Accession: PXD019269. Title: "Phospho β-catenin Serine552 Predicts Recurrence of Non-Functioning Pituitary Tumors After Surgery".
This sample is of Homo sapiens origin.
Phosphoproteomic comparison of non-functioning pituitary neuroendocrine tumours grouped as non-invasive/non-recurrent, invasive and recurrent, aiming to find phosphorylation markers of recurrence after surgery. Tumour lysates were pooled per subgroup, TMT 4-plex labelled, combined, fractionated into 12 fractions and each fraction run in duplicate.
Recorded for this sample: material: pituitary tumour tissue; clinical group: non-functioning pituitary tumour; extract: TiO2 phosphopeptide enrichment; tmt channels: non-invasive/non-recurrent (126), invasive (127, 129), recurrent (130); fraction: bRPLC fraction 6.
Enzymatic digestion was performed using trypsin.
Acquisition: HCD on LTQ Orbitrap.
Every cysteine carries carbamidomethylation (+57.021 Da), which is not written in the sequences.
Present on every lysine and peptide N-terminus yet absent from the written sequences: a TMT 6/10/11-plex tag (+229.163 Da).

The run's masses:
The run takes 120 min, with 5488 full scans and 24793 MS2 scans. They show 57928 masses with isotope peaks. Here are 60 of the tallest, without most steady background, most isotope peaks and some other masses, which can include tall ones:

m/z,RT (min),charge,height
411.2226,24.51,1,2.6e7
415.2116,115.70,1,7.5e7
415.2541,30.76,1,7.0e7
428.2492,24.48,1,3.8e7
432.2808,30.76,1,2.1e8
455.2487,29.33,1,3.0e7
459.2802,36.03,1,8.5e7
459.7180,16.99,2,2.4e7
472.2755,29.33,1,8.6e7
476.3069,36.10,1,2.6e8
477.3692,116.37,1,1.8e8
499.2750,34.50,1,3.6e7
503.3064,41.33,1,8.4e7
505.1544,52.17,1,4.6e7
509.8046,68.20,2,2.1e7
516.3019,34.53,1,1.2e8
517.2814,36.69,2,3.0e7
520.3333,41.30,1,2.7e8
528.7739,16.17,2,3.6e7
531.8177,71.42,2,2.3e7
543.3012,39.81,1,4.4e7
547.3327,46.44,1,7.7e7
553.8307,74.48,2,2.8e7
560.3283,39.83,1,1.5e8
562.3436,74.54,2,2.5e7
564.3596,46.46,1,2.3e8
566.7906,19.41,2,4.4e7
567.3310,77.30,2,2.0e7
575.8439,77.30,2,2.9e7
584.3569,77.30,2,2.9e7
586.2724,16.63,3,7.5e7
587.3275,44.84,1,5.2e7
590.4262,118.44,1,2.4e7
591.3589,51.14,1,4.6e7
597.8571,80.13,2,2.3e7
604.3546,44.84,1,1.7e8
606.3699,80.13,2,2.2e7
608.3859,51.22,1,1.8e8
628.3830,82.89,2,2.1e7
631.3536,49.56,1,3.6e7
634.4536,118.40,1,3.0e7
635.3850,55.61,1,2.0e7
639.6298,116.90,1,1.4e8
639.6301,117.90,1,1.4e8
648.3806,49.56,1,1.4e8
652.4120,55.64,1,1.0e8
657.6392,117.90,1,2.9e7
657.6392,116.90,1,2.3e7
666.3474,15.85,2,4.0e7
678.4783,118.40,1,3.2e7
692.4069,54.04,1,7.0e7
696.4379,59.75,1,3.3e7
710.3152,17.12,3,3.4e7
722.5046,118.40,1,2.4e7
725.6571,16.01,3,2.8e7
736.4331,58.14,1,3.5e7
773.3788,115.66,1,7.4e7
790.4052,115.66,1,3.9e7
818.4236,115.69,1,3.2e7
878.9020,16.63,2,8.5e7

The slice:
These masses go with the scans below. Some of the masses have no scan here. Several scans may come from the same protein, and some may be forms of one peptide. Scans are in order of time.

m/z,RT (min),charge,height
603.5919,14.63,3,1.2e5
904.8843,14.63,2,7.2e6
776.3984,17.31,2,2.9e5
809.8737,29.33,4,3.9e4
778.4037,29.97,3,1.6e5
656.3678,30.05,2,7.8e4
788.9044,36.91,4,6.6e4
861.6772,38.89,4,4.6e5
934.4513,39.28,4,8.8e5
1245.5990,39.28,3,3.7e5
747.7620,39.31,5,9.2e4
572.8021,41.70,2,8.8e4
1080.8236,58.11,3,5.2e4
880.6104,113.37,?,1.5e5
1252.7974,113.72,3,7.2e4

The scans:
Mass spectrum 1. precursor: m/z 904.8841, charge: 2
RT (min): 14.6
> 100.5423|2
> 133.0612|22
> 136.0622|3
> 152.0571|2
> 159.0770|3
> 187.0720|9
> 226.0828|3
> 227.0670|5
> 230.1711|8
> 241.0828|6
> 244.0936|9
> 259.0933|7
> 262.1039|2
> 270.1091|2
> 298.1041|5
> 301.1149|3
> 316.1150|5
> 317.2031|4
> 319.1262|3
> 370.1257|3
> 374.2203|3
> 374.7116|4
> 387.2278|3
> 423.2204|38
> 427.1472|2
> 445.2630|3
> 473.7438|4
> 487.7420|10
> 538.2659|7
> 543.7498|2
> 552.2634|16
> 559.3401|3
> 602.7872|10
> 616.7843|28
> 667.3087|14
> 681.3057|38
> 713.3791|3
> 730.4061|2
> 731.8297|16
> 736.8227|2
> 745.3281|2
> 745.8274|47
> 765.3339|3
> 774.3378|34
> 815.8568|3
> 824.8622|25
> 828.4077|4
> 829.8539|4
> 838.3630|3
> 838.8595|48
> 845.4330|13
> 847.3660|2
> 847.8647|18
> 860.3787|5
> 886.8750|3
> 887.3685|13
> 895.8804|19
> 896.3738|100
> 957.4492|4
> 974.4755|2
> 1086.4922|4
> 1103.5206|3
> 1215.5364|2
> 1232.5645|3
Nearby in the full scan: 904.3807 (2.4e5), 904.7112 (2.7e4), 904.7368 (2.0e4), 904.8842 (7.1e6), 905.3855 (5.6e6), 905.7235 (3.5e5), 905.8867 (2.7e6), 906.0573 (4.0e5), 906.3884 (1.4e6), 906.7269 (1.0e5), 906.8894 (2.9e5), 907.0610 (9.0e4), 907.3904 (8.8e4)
Annotated peaks: 133.0612 -> y1, 159.0770 -> internal-EG-28, 187.0720 -> internal-EG, 230.1711 -> cleaved tag, 241.0828 -> internal-EE-18, 244.0936 -> y2-18, 259.0933 -> internal-EE, 262.1039 -> y2, 298.1041 -> internal-EEG-18, 301.1149 -> y3-18, 316.1150 -> internal-EEG, 317.2031 -> b1, 319.1262 -> y3, 445.2630 -> b2, 487.7420 -> b6(2+), 543.7498 -> b7-17(2+), 552.2634 -> b7(2+), 616.7843 -> b8(2+), 681.3057 -> b9(2+), 713.3791 -> b4-17, 730.4061 -> b4, 736.8227 -> b10-18(2+), 745.8274 -> b10(2+), 765.3339 -> b11-18(2+), 774.3378 -> b11(2+), 828.4077 -> b5-17, 829.8539 -> b12-18(2+), 838.8595 -> b12(2+), 845.4330 -> b5, 895.8804 -> p-18(2+), 896.3738 -> p-17(2+), 957.4492 -> b6-17, 974.4755 -> b6, 1086.4922 -> b7-17, 1103.5206 -> b7, 1215.5364 -> b8-17, 1232.5645 -> b8
Possible peptides: {"SQREDEEEEEGEN": "very high"}
Protein: Secretogranin-1 (CHGB, P05060)

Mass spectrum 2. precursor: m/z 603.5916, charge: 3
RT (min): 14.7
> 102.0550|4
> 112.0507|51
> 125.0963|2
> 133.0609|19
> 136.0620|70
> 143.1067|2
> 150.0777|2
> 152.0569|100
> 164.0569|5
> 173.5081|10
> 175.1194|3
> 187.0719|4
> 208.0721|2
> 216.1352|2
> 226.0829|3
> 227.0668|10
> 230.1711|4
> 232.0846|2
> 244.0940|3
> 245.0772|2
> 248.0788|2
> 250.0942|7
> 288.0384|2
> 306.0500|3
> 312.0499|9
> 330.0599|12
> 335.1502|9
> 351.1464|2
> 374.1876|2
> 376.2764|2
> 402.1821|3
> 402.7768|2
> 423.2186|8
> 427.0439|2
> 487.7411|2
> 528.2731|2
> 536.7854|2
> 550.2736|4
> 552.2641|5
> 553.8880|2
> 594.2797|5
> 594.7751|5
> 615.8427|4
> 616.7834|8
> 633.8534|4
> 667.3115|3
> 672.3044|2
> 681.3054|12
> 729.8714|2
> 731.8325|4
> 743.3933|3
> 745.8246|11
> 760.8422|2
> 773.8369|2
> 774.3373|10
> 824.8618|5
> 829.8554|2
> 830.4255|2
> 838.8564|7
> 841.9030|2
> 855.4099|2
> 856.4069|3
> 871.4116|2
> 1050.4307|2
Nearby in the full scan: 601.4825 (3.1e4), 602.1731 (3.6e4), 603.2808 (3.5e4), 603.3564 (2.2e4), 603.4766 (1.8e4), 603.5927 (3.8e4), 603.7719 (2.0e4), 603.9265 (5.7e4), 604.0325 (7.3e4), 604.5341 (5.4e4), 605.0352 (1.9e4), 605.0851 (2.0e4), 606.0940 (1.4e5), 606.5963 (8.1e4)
Same neutral mass as scan 1, at another charge and at about the same time. Recurring here: scan 1's b6(2+), b7(2+), b8(2+), b9(2+), b10(2+), b11(2+), b12(2+) and y1.
Annotated peaks: 102.0550 -> imm. E, 133.0609 -> y1, 230.1711 -> cleaved tag, 244.0940 -> y2-18, 245.0772 -> y2-17, 423.2186 -> b5(2+), 487.7411 -> b6(2+), 552.2641 -> b7(2+), 616.7834 -> b8(2+), 672.3044 -> b9-18(2+), 681.3054 -> b9(2+), 745.8246 -> b10(2+), 774.3373 -> b11(2+), 829.8554 -> b12-18(2+), 838.8564 -> b12(2+)
Possible peptides: {"SQREDEEEEEGEN": "very high"}
Protein: Secretogranin-1 (CHGB, P05060)

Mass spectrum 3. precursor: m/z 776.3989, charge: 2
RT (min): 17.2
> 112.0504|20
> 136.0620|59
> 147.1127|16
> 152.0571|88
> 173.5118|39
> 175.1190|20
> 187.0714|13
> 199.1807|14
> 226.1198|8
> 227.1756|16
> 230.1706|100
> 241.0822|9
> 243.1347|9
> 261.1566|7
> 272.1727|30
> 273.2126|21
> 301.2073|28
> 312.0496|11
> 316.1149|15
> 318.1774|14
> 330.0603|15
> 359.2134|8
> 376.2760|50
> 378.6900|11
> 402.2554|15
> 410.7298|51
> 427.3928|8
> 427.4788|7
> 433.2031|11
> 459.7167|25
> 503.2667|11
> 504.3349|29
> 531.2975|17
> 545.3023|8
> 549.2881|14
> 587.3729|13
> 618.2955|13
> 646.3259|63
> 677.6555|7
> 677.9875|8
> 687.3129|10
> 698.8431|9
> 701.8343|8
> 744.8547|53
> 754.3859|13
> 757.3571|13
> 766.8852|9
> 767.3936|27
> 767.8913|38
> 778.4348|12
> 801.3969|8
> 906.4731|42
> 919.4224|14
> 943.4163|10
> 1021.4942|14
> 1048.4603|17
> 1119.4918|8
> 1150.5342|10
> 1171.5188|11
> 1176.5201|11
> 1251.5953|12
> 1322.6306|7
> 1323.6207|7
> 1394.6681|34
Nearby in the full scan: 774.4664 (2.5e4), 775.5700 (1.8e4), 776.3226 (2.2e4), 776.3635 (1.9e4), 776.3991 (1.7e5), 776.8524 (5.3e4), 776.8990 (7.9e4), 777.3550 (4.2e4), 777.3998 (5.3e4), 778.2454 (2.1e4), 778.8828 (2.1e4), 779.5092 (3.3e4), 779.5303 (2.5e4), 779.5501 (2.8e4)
Annotated peaks: 230.1706 -> cleaved tag, 273.2126 -> a1, 301.2073 -> b1, 376.2760 -> y1, 402.2554 -> b2, 504.3349 -> y2, 531.2975 -> b3, 646.3259 -> b4, 757.3571 -> b5-18, 767.3936 -> p-18(2+), 767.8913 -> p-17(2+), 906.4731 -> y6, 919.4224 -> b7, 1021.4942 -> y7, 1048.4603 -> b8, 1150.5342 -> y8, 1176.5201 -> b9, 1251.5953 -> y9
Possible peptides: {"ATEDEGSEQK": "very high"}
Protein: Antithrombin-III (SERPINC1, P01008)

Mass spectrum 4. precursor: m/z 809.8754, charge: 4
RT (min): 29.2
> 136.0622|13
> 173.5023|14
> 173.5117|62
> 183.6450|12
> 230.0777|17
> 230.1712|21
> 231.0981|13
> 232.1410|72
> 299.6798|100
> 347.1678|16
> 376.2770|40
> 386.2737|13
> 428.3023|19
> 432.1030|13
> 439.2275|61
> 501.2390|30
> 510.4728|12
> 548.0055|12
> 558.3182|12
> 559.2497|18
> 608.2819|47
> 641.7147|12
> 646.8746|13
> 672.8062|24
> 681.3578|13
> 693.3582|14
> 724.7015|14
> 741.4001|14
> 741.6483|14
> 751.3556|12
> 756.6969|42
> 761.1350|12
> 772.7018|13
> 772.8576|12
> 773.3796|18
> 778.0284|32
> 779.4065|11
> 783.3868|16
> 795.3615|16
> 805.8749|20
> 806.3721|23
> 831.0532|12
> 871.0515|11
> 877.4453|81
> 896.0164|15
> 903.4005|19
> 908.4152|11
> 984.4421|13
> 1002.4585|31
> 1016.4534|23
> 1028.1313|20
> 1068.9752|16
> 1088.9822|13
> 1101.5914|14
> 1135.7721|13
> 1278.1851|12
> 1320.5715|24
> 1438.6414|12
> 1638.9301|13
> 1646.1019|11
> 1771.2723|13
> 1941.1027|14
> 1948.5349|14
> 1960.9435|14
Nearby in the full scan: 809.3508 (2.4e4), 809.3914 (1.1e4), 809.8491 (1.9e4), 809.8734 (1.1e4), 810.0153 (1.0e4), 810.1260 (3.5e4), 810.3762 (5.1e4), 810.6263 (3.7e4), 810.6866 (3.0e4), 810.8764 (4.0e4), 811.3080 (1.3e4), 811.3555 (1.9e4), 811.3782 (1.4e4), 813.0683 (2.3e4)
Annotated peaks: 230.1712 -> cleaved tag, 232.1410 -> y2, 299.6798 -> b3(2+), 347.1678 -> y3, 386.2737 -> b1, 501.2390 -> b7(2+), 608.2819 -> b9(2+), 672.8062 -> b10(2+), 681.3578 -> y10(2+), 903.4005 -> y8, 984.4421 -> b7-17, 1002.4585 -> b22(3+), 1068.9752 -> y16(2+)
Possible peptides: {"RPDGEGCVDENECQTKPGICEN(+0.98)GR": "high"}
Protein: Fibrillin-1 (FBN1, P35555)

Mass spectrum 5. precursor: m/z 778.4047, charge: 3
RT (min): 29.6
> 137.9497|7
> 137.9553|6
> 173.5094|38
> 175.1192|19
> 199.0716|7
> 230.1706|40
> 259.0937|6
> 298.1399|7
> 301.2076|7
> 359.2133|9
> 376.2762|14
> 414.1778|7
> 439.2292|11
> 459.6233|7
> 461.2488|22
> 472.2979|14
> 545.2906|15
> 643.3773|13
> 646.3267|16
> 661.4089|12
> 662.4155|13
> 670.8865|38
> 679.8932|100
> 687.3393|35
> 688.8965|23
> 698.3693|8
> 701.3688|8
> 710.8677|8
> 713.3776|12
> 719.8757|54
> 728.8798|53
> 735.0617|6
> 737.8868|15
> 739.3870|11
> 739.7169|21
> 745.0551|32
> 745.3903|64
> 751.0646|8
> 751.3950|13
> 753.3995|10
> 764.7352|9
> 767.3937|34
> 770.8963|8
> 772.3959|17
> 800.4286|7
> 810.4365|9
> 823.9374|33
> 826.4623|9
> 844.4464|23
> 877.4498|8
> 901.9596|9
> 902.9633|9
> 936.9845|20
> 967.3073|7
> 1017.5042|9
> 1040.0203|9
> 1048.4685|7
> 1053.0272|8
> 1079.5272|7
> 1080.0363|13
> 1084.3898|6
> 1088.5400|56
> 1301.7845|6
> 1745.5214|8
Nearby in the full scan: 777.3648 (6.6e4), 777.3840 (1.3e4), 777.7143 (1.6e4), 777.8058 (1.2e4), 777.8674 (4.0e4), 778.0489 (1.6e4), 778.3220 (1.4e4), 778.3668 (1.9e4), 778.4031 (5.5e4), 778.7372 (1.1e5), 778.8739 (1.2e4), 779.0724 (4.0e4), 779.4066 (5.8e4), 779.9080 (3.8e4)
Relative to scan 3, this peptide measures about 781.41 Da heavier. Recurring here: that scan's b1, b4 and b8.
Annotated peaks: 175.1192 -> y1, 230.1706 -> cleaved tag, 298.1399 -> internal-PEA, 301.2076 -> b1, 461.2488 -> y4, 643.3773 -> y9(2+), 646.3267 -> b4, 687.3393 -> y6, 767.3937 -> b10(2+), 772.3959 -> p-18(3+), 800.4286 -> y7, 823.9374 -> b11(2+), 844.4464 -> y13(2+), 901.9596 -> y14(2+), 936.9845 -> b13(2+), 1048.4685 -> b8
Possible peptides: {"ATEDEGSEQKIPEATNR": "very high"}
Protein: Antithrombin-III (SERPINC1, P01008)

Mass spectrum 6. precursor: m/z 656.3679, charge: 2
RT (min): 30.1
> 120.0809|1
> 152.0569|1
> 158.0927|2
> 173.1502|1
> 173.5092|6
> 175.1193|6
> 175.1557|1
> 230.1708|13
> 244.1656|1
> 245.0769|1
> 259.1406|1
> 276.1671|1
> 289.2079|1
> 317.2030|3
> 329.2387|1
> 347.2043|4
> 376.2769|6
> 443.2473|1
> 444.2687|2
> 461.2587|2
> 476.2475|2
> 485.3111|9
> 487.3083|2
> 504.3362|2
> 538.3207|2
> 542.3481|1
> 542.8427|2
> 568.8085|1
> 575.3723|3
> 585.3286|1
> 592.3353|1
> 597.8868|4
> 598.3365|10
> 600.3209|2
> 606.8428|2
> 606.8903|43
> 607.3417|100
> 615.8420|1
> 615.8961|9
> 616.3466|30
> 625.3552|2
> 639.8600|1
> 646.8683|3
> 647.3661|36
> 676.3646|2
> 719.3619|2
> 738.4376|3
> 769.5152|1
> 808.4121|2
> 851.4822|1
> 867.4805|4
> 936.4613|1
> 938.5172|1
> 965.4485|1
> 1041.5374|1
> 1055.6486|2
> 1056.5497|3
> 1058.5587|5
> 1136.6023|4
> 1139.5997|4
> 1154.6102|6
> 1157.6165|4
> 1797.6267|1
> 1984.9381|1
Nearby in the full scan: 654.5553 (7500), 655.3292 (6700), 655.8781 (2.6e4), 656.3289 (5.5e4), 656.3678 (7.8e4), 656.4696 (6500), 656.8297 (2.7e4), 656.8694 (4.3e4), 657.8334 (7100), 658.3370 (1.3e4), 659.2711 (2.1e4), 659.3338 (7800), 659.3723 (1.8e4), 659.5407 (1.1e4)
Annotated peaks: 230.1708 -> cleaved tag, 289.2079 -> a1, 317.2030 -> b1, 376.2769 -> y1, 443.2473 -> b3-18, 461.2587 -> b3, 647.3661 -> p-18(2+), 851.4822 -> y5, 936.4613 -> b7, 938.5172 -> y6
Possible peptides: {"SGSMMGRK": "high"}
Protein: Inter-alpha-trypsin inhibitor heavy chain H4 (ITIH4, Q3T052, Bos taurus), a common contaminant

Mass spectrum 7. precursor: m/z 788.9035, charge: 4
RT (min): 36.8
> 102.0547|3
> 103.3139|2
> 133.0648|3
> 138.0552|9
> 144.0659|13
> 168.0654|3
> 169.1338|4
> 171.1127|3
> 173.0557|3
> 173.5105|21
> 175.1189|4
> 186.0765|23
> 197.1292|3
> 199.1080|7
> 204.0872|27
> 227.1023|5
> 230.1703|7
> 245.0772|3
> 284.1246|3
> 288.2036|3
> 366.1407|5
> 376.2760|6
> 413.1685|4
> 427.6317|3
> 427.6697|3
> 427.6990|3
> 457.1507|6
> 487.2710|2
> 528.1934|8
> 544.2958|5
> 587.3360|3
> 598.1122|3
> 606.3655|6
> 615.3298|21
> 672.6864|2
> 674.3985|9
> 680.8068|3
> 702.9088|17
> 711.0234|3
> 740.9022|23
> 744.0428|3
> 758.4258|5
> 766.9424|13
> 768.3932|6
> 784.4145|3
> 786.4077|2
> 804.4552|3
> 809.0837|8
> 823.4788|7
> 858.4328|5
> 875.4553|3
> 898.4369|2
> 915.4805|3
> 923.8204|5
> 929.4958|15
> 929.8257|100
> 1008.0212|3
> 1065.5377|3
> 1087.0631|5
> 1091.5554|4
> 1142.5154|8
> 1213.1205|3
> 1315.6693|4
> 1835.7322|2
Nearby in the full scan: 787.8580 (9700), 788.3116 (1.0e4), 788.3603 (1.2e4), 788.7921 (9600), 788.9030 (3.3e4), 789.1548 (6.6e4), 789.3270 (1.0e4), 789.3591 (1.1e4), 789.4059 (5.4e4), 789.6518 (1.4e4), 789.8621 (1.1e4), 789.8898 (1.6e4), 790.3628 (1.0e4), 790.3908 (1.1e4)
Annotated peaks: 102.0547 -> imm. E, 138.0552 -> ox HexNAc fragment, 144.0659 -> ox HexNAc fragment, 168.0654 -> ox HexNAc-2H2O, 171.1127 -> internal-PT-28, 186.0765 -> ox HexNAc-H2O, 199.1080 -> internal-PT, 204.0872 -> ox HexNAc, 230.1703 -> cleaved tag, 245.0772 -> internal-ED, 284.1246 -> internal-PGE, 366.1407 -> ox HexHexNAc, 376.2760 -> y1, 413.1685 -> internal-PGEE, 487.2710 -> b3, 528.1934 -> internal-PGEED, 544.2958 -> b4, 587.3360 -> a5, 606.3655 -> y3, 615.3298 -> b5, 674.3985 -> y8(2+), 702.9088 -> y9(2+), 758.4258 -> y10-17(2+), 766.9424 -> y10(2+), 823.4788 -> y11(2+), 929.8257 -> Y0(3+), 1087.0631 -> y16(2+), 1091.5554 -> b18(2+), 1142.5154 -> b10
Possible peptides: {"GEAGAPGEEDIQGPTKADTEK + O-linked sugar of composition HexNAc1Hex1 (+365.132 Da) (site open)": "high"}
Protein: Secretogranin-1 (CHGB, P05060)

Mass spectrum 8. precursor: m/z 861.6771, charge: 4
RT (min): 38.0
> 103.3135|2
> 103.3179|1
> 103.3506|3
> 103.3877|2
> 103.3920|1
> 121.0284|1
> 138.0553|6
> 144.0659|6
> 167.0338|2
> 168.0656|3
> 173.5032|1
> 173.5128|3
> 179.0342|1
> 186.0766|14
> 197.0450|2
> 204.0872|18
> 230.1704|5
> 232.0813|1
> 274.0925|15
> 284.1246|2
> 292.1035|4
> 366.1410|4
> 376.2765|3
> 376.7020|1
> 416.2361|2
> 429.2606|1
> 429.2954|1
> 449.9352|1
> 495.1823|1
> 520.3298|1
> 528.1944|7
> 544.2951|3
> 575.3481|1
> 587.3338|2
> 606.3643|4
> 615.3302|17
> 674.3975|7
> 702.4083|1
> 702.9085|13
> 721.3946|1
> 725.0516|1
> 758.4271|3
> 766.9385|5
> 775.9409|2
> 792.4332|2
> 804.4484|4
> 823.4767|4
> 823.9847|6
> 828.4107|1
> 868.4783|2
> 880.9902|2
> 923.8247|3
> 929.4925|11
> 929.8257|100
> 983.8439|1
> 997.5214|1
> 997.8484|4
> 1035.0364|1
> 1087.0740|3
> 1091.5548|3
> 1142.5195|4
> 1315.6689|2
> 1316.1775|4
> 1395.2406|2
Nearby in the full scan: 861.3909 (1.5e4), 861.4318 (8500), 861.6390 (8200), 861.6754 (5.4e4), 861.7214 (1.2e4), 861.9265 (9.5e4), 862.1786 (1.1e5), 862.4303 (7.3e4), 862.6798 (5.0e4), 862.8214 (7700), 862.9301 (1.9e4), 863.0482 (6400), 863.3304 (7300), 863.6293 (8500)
Annotated peaks: 138.0553 -> ox HexNAc fragment, 144.0659 -> ox HexNAc fragment, 168.0656 -> ox HexNAc-2H2O, 186.0766 -> ox HexNAc-H2O, 204.0872 -> ox HexNAc, 230.1704 -> cleaved tag, 274.0925 -> ox NeuAc-H2O, 284.1246 -> internal-PGE, 292.1035 -> ox NeuAc, 366.1410 -> ox HexHexNAc, 376.2765 -> y1, 416.2361 -> b2, 449.9352 -> y8(3+), 528.1944 -> internal-PGEED, 544.2951 -> b4, 575.3481 -> y6(2+), 587.3338 -> a5, 606.3643 -> y3, 615.3302 -> b5, 674.3975 -> y8(2+), 702.9085 -> y9(2+), 721.3946 -> y4, 725.0516 -> y16(3+), 758.4271 -> y10-17(2+), 766.9385 -> y10(2+), 792.4332 -> y5, 823.4767 -> y11(2+), 823.9847 -> y11(2+) isotope, 880.9902 -> y12(2+), 929.8257 -> Y0(3+), 997.5214 -> Y1(3+), 997.8484 -> Y1(3+) isotope, 1087.0740 -> y16(2+), 1091.5548 -> b18(2+), 1142.5195 -> b10
Possible peptides: {"GEAGAPGEEDIQGPTKADTEK + O-linked sugar of composition HexNAc1Hex1NeuAc1 (+656.228 Da) (site open)": "high"}
Protein: Secretogranin-1 (CHGB, P05060)

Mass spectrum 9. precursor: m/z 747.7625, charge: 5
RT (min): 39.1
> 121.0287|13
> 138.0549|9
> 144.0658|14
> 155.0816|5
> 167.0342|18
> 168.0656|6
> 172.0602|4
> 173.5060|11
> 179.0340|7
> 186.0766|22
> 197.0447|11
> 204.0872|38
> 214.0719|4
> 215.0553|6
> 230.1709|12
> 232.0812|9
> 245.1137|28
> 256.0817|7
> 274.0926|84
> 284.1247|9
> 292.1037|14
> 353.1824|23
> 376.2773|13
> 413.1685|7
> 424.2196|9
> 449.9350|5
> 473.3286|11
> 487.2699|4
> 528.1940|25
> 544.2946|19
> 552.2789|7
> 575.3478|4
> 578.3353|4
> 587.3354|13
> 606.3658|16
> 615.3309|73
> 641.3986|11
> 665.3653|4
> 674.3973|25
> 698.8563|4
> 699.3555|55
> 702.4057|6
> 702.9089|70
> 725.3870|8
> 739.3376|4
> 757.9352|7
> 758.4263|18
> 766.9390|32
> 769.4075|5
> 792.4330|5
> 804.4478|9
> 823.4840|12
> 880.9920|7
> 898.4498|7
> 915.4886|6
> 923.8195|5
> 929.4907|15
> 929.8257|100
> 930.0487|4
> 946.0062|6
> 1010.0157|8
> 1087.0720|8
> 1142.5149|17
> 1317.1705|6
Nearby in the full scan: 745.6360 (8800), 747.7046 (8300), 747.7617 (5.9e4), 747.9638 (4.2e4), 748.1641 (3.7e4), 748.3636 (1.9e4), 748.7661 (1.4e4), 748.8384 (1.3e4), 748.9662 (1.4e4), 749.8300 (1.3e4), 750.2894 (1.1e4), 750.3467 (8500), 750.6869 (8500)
Annotated peaks: 138.0549 -> ox HexNAc fragment, 144.0658 -> ox HexNAc fragment, 155.0816 -> internal-PG, 168.0656 -> ox HexNAc-2H2O, 186.0766 -> ox HexNAc-H2O, 204.0872 -> ox HexNAc, 230.1709 -> cleaved tag, 274.0926 -> ox NeuAc-H2O, 284.1247 -> internal-PGE, 292.1037 -> ox NeuAc, 376.2773 -> y1, 413.1685 -> internal-PGEE, 449.9350 -> y8(3+), 487.2699 -> b3, 528.1940 -> internal-PGEED, 544.2946 -> b4, 575.3478 -> y6(2+), 587.3354 -> a5, 606.3658 -> y3, 615.3309 -> b5, 674.3973 -> y8(2+), 702.9089 -> y9(2+), 757.9352 -> y10-18(2+), 758.4263 -> y10-17(2+), 766.9390 -> y10(2+), 769.4075 -> b7, 792.4330 -> y5, 823.4840 -> y11(2+), 880.9920 -> y12(2+), 898.4498 -> b8, 929.8257 -> Y0(3+), 1087.0720 -> y16(2+), 1142.5149 -> b10
Possible peptides: {"GEAGAPGEEDIQGPTKADTEK with O-linked sugar of composition HexNAc1Hex1NeuAc2 (+947.323 Da) (unlocalised)": "high"}
Protein: Secretogranin-1 (CHGB, P05060)

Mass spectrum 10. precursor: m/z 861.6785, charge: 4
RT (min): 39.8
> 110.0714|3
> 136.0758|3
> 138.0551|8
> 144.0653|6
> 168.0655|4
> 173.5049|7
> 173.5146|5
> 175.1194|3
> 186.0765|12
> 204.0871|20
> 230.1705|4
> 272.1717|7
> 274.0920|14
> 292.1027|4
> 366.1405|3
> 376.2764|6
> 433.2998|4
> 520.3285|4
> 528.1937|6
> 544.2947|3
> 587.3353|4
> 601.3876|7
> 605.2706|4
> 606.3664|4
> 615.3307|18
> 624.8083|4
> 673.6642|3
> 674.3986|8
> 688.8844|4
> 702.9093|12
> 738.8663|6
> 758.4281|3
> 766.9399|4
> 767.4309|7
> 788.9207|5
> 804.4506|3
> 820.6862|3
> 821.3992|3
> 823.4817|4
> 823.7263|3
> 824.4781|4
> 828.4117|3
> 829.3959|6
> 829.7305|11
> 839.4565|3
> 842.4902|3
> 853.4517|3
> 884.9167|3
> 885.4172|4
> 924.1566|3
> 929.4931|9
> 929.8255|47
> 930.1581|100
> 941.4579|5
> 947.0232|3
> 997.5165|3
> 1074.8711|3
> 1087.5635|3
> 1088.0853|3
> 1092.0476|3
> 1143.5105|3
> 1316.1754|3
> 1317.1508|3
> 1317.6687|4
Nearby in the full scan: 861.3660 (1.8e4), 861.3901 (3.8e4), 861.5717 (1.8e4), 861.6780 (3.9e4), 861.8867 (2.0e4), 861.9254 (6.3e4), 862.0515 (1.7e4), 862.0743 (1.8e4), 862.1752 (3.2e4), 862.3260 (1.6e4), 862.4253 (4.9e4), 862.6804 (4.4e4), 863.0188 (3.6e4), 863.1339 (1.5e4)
Annotated peaks: 138.0551 -> ox HexNAc fragment, 144.0653 -> ox HexNAc fragment, 168.0655 -> ox HexNAc-2H2O, 186.0765 -> ox HexNAc-H2O, 204.0871 -> ox HexNAc, 230.1705 -> cleaved tag, 274.0920 -> ox NeuAc-H2O, 292.1027 -> ox NeuAc, 366.1405 -> ox HexHexNAc, 376.2764 -> y1, 528.1937 -> internal-PGEED, 544.2947 -> b4, 587.3353 -> a5, 606.3664 -> y3, 615.3307 -> b5, 674.3986 -> y8(2+), 702.9093 -> y9(2+), 758.4281 -> y10-17(2+), 766.9399 -> y10(2+), 823.4817 -> y11(2+), 929.8255 -> Y0(3+), 930.1581 -> Y0(3+) isotope, 997.5165 -> Y1(3+)
Possible peptides: {"GEAGAPGEEDIQGPTKADTEK with O-linked sugar of composition HexNAc1Hex1NeuAc1 (+656.228 Da); the site is not settled": "high"}
Protein: Secretogranin-1 (CHGB, P05060)

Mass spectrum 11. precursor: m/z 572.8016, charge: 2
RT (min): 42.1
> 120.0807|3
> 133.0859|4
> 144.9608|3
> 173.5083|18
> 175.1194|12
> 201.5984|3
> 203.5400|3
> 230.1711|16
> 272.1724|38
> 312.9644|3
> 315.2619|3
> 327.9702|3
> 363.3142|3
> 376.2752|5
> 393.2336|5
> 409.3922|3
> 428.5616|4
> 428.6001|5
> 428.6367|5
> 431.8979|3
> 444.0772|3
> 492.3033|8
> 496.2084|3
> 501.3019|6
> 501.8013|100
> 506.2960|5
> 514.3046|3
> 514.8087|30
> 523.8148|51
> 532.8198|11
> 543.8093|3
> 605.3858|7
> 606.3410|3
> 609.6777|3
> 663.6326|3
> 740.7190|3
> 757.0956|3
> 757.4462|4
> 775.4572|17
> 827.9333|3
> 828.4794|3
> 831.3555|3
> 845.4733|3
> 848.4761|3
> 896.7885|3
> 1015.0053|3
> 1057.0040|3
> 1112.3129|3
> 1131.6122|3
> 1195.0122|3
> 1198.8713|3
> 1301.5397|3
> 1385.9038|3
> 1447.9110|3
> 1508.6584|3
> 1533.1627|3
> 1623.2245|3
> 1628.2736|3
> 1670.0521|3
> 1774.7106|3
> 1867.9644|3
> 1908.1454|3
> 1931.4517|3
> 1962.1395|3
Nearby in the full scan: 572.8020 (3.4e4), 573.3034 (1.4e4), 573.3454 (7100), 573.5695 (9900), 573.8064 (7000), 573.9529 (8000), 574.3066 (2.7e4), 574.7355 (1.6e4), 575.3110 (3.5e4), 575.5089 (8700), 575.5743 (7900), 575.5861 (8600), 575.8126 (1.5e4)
Annotated peaks: 175.1194 -> y1, 230.1711 -> cleaved tag, 272.1724 -> y2, 393.2336 -> b1, 492.3033 -> b2, 523.8148 -> p-98(2+), 605.3858 -> b3, 775.4572 -> b5-98
Possible peptides: {"YVLTS(+79.97)PR": "high"}
Protein: Coiled-coil domain-containing protein 177 (CCDC177, Q9NQR7)

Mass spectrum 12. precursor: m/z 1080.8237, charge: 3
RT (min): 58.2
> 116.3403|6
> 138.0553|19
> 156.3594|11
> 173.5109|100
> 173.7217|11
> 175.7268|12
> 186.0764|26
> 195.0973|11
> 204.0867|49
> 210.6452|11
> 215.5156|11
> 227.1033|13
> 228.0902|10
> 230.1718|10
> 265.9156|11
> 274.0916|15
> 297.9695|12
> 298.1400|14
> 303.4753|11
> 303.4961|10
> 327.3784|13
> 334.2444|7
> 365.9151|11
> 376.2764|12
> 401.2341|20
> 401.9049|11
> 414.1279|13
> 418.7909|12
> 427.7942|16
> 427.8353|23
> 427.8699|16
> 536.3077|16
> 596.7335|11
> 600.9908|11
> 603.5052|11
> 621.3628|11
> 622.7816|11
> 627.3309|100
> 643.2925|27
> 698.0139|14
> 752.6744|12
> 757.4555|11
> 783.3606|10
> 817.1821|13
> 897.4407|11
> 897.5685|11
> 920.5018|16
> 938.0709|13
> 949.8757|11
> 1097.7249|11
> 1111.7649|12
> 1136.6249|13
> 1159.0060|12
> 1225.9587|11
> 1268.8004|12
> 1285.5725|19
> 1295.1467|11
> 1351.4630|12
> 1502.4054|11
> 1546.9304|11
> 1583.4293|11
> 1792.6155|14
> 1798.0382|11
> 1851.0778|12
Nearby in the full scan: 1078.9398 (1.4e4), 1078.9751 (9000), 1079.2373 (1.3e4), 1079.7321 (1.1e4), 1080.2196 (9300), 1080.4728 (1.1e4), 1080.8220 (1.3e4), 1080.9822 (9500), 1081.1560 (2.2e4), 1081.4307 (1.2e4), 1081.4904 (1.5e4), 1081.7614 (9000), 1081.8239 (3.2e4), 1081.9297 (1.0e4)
Annotated peaks: 230.1718 -> cleaved tag, 298.1400 -> internal-PEA, 376.2764 -> y1, 401.2341 -> b2, 536.3077 -> y2, 627.3309 -> b4, 643.2925 -> y8(2+), 920.5018 -> b7, 1285.5725 -> y8
Possible peptides: {"GNPEPPVSGEMDDNSLSPEACYECK": "high"}
Protein: Fibrillin-1 (FBN1, P35555)

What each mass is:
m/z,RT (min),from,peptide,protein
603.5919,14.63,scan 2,SQREDEEEEEGEN,CHGB
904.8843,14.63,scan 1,SQREDEEEEEGEN,CHGB
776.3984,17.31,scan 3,ATEDEGSEQK,SERPINC1
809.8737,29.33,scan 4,RPDGEGCVDENECQTKPGICEN(+0.98)GR,FBN1
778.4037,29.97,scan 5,ATEDEGSEQKIPEATNR,SERPINC1
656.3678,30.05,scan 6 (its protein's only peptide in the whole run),SGSMMGRK,"ITIH4 of Bos taurus, a contaminant (rests on one peptide)"
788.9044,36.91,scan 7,"GEAGAPGEEDIQGPTKADTEK plus O-linked sugar of composition HexNAc1Hex1 (+365.132 Da), site not determined",CHGB
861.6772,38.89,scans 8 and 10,GEAGAPGEEDIQGPTKADTEK with O-linked sugar of composition HexNAc1Hex1NeuAc1 (+656.228 Da); the site is not settled,CHGB
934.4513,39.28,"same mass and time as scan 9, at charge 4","GEAGAPGEEDIQGPTKADTEK plus O-linked sugar of composition HexNAc1Hex1NeuAc2 (+947.323 Da), site not determined",CHGB
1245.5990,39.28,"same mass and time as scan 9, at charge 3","GEAGAPGEEDIQGPTKADTEK and O-linked sugar of composition HexNAc1Hex1NeuAc2 (+947.323 Da), position not fixed by the fragments",CHGB
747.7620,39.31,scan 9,"GEAGAPGEEDIQGPTKADTEK, carrying O-linked sugar of composition HexNAc1Hex1NeuAc2 (+947.323 Da) at an undetermined site",CHGB
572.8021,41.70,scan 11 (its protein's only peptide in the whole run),YVLTS(+79.97)PR,CCDC177 (rests on one peptide)
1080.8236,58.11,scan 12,GNPEPPVSGEMDDNSLSPEACYECK,FBN1
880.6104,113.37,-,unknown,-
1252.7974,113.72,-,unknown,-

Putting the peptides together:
- Scans 1, 2, 7, 8, 9 and 10: 2 peptides of Secretogranin-1 (CHGB, P05060). These scans cover residues 102-122 and 160-172 of its 677 residues.
- Scans 3 and 5: 2 peptides of Antithrombin-III (SERPINC1, P01008). These scans cover residues 62-78 of its 464 residues.
- Scans 4 and 12: 2 peptides of Fibrillin-1 (FBN1, P35555). These scans cover residues 2283-2306 and 2695-2719 of its 2871 residues.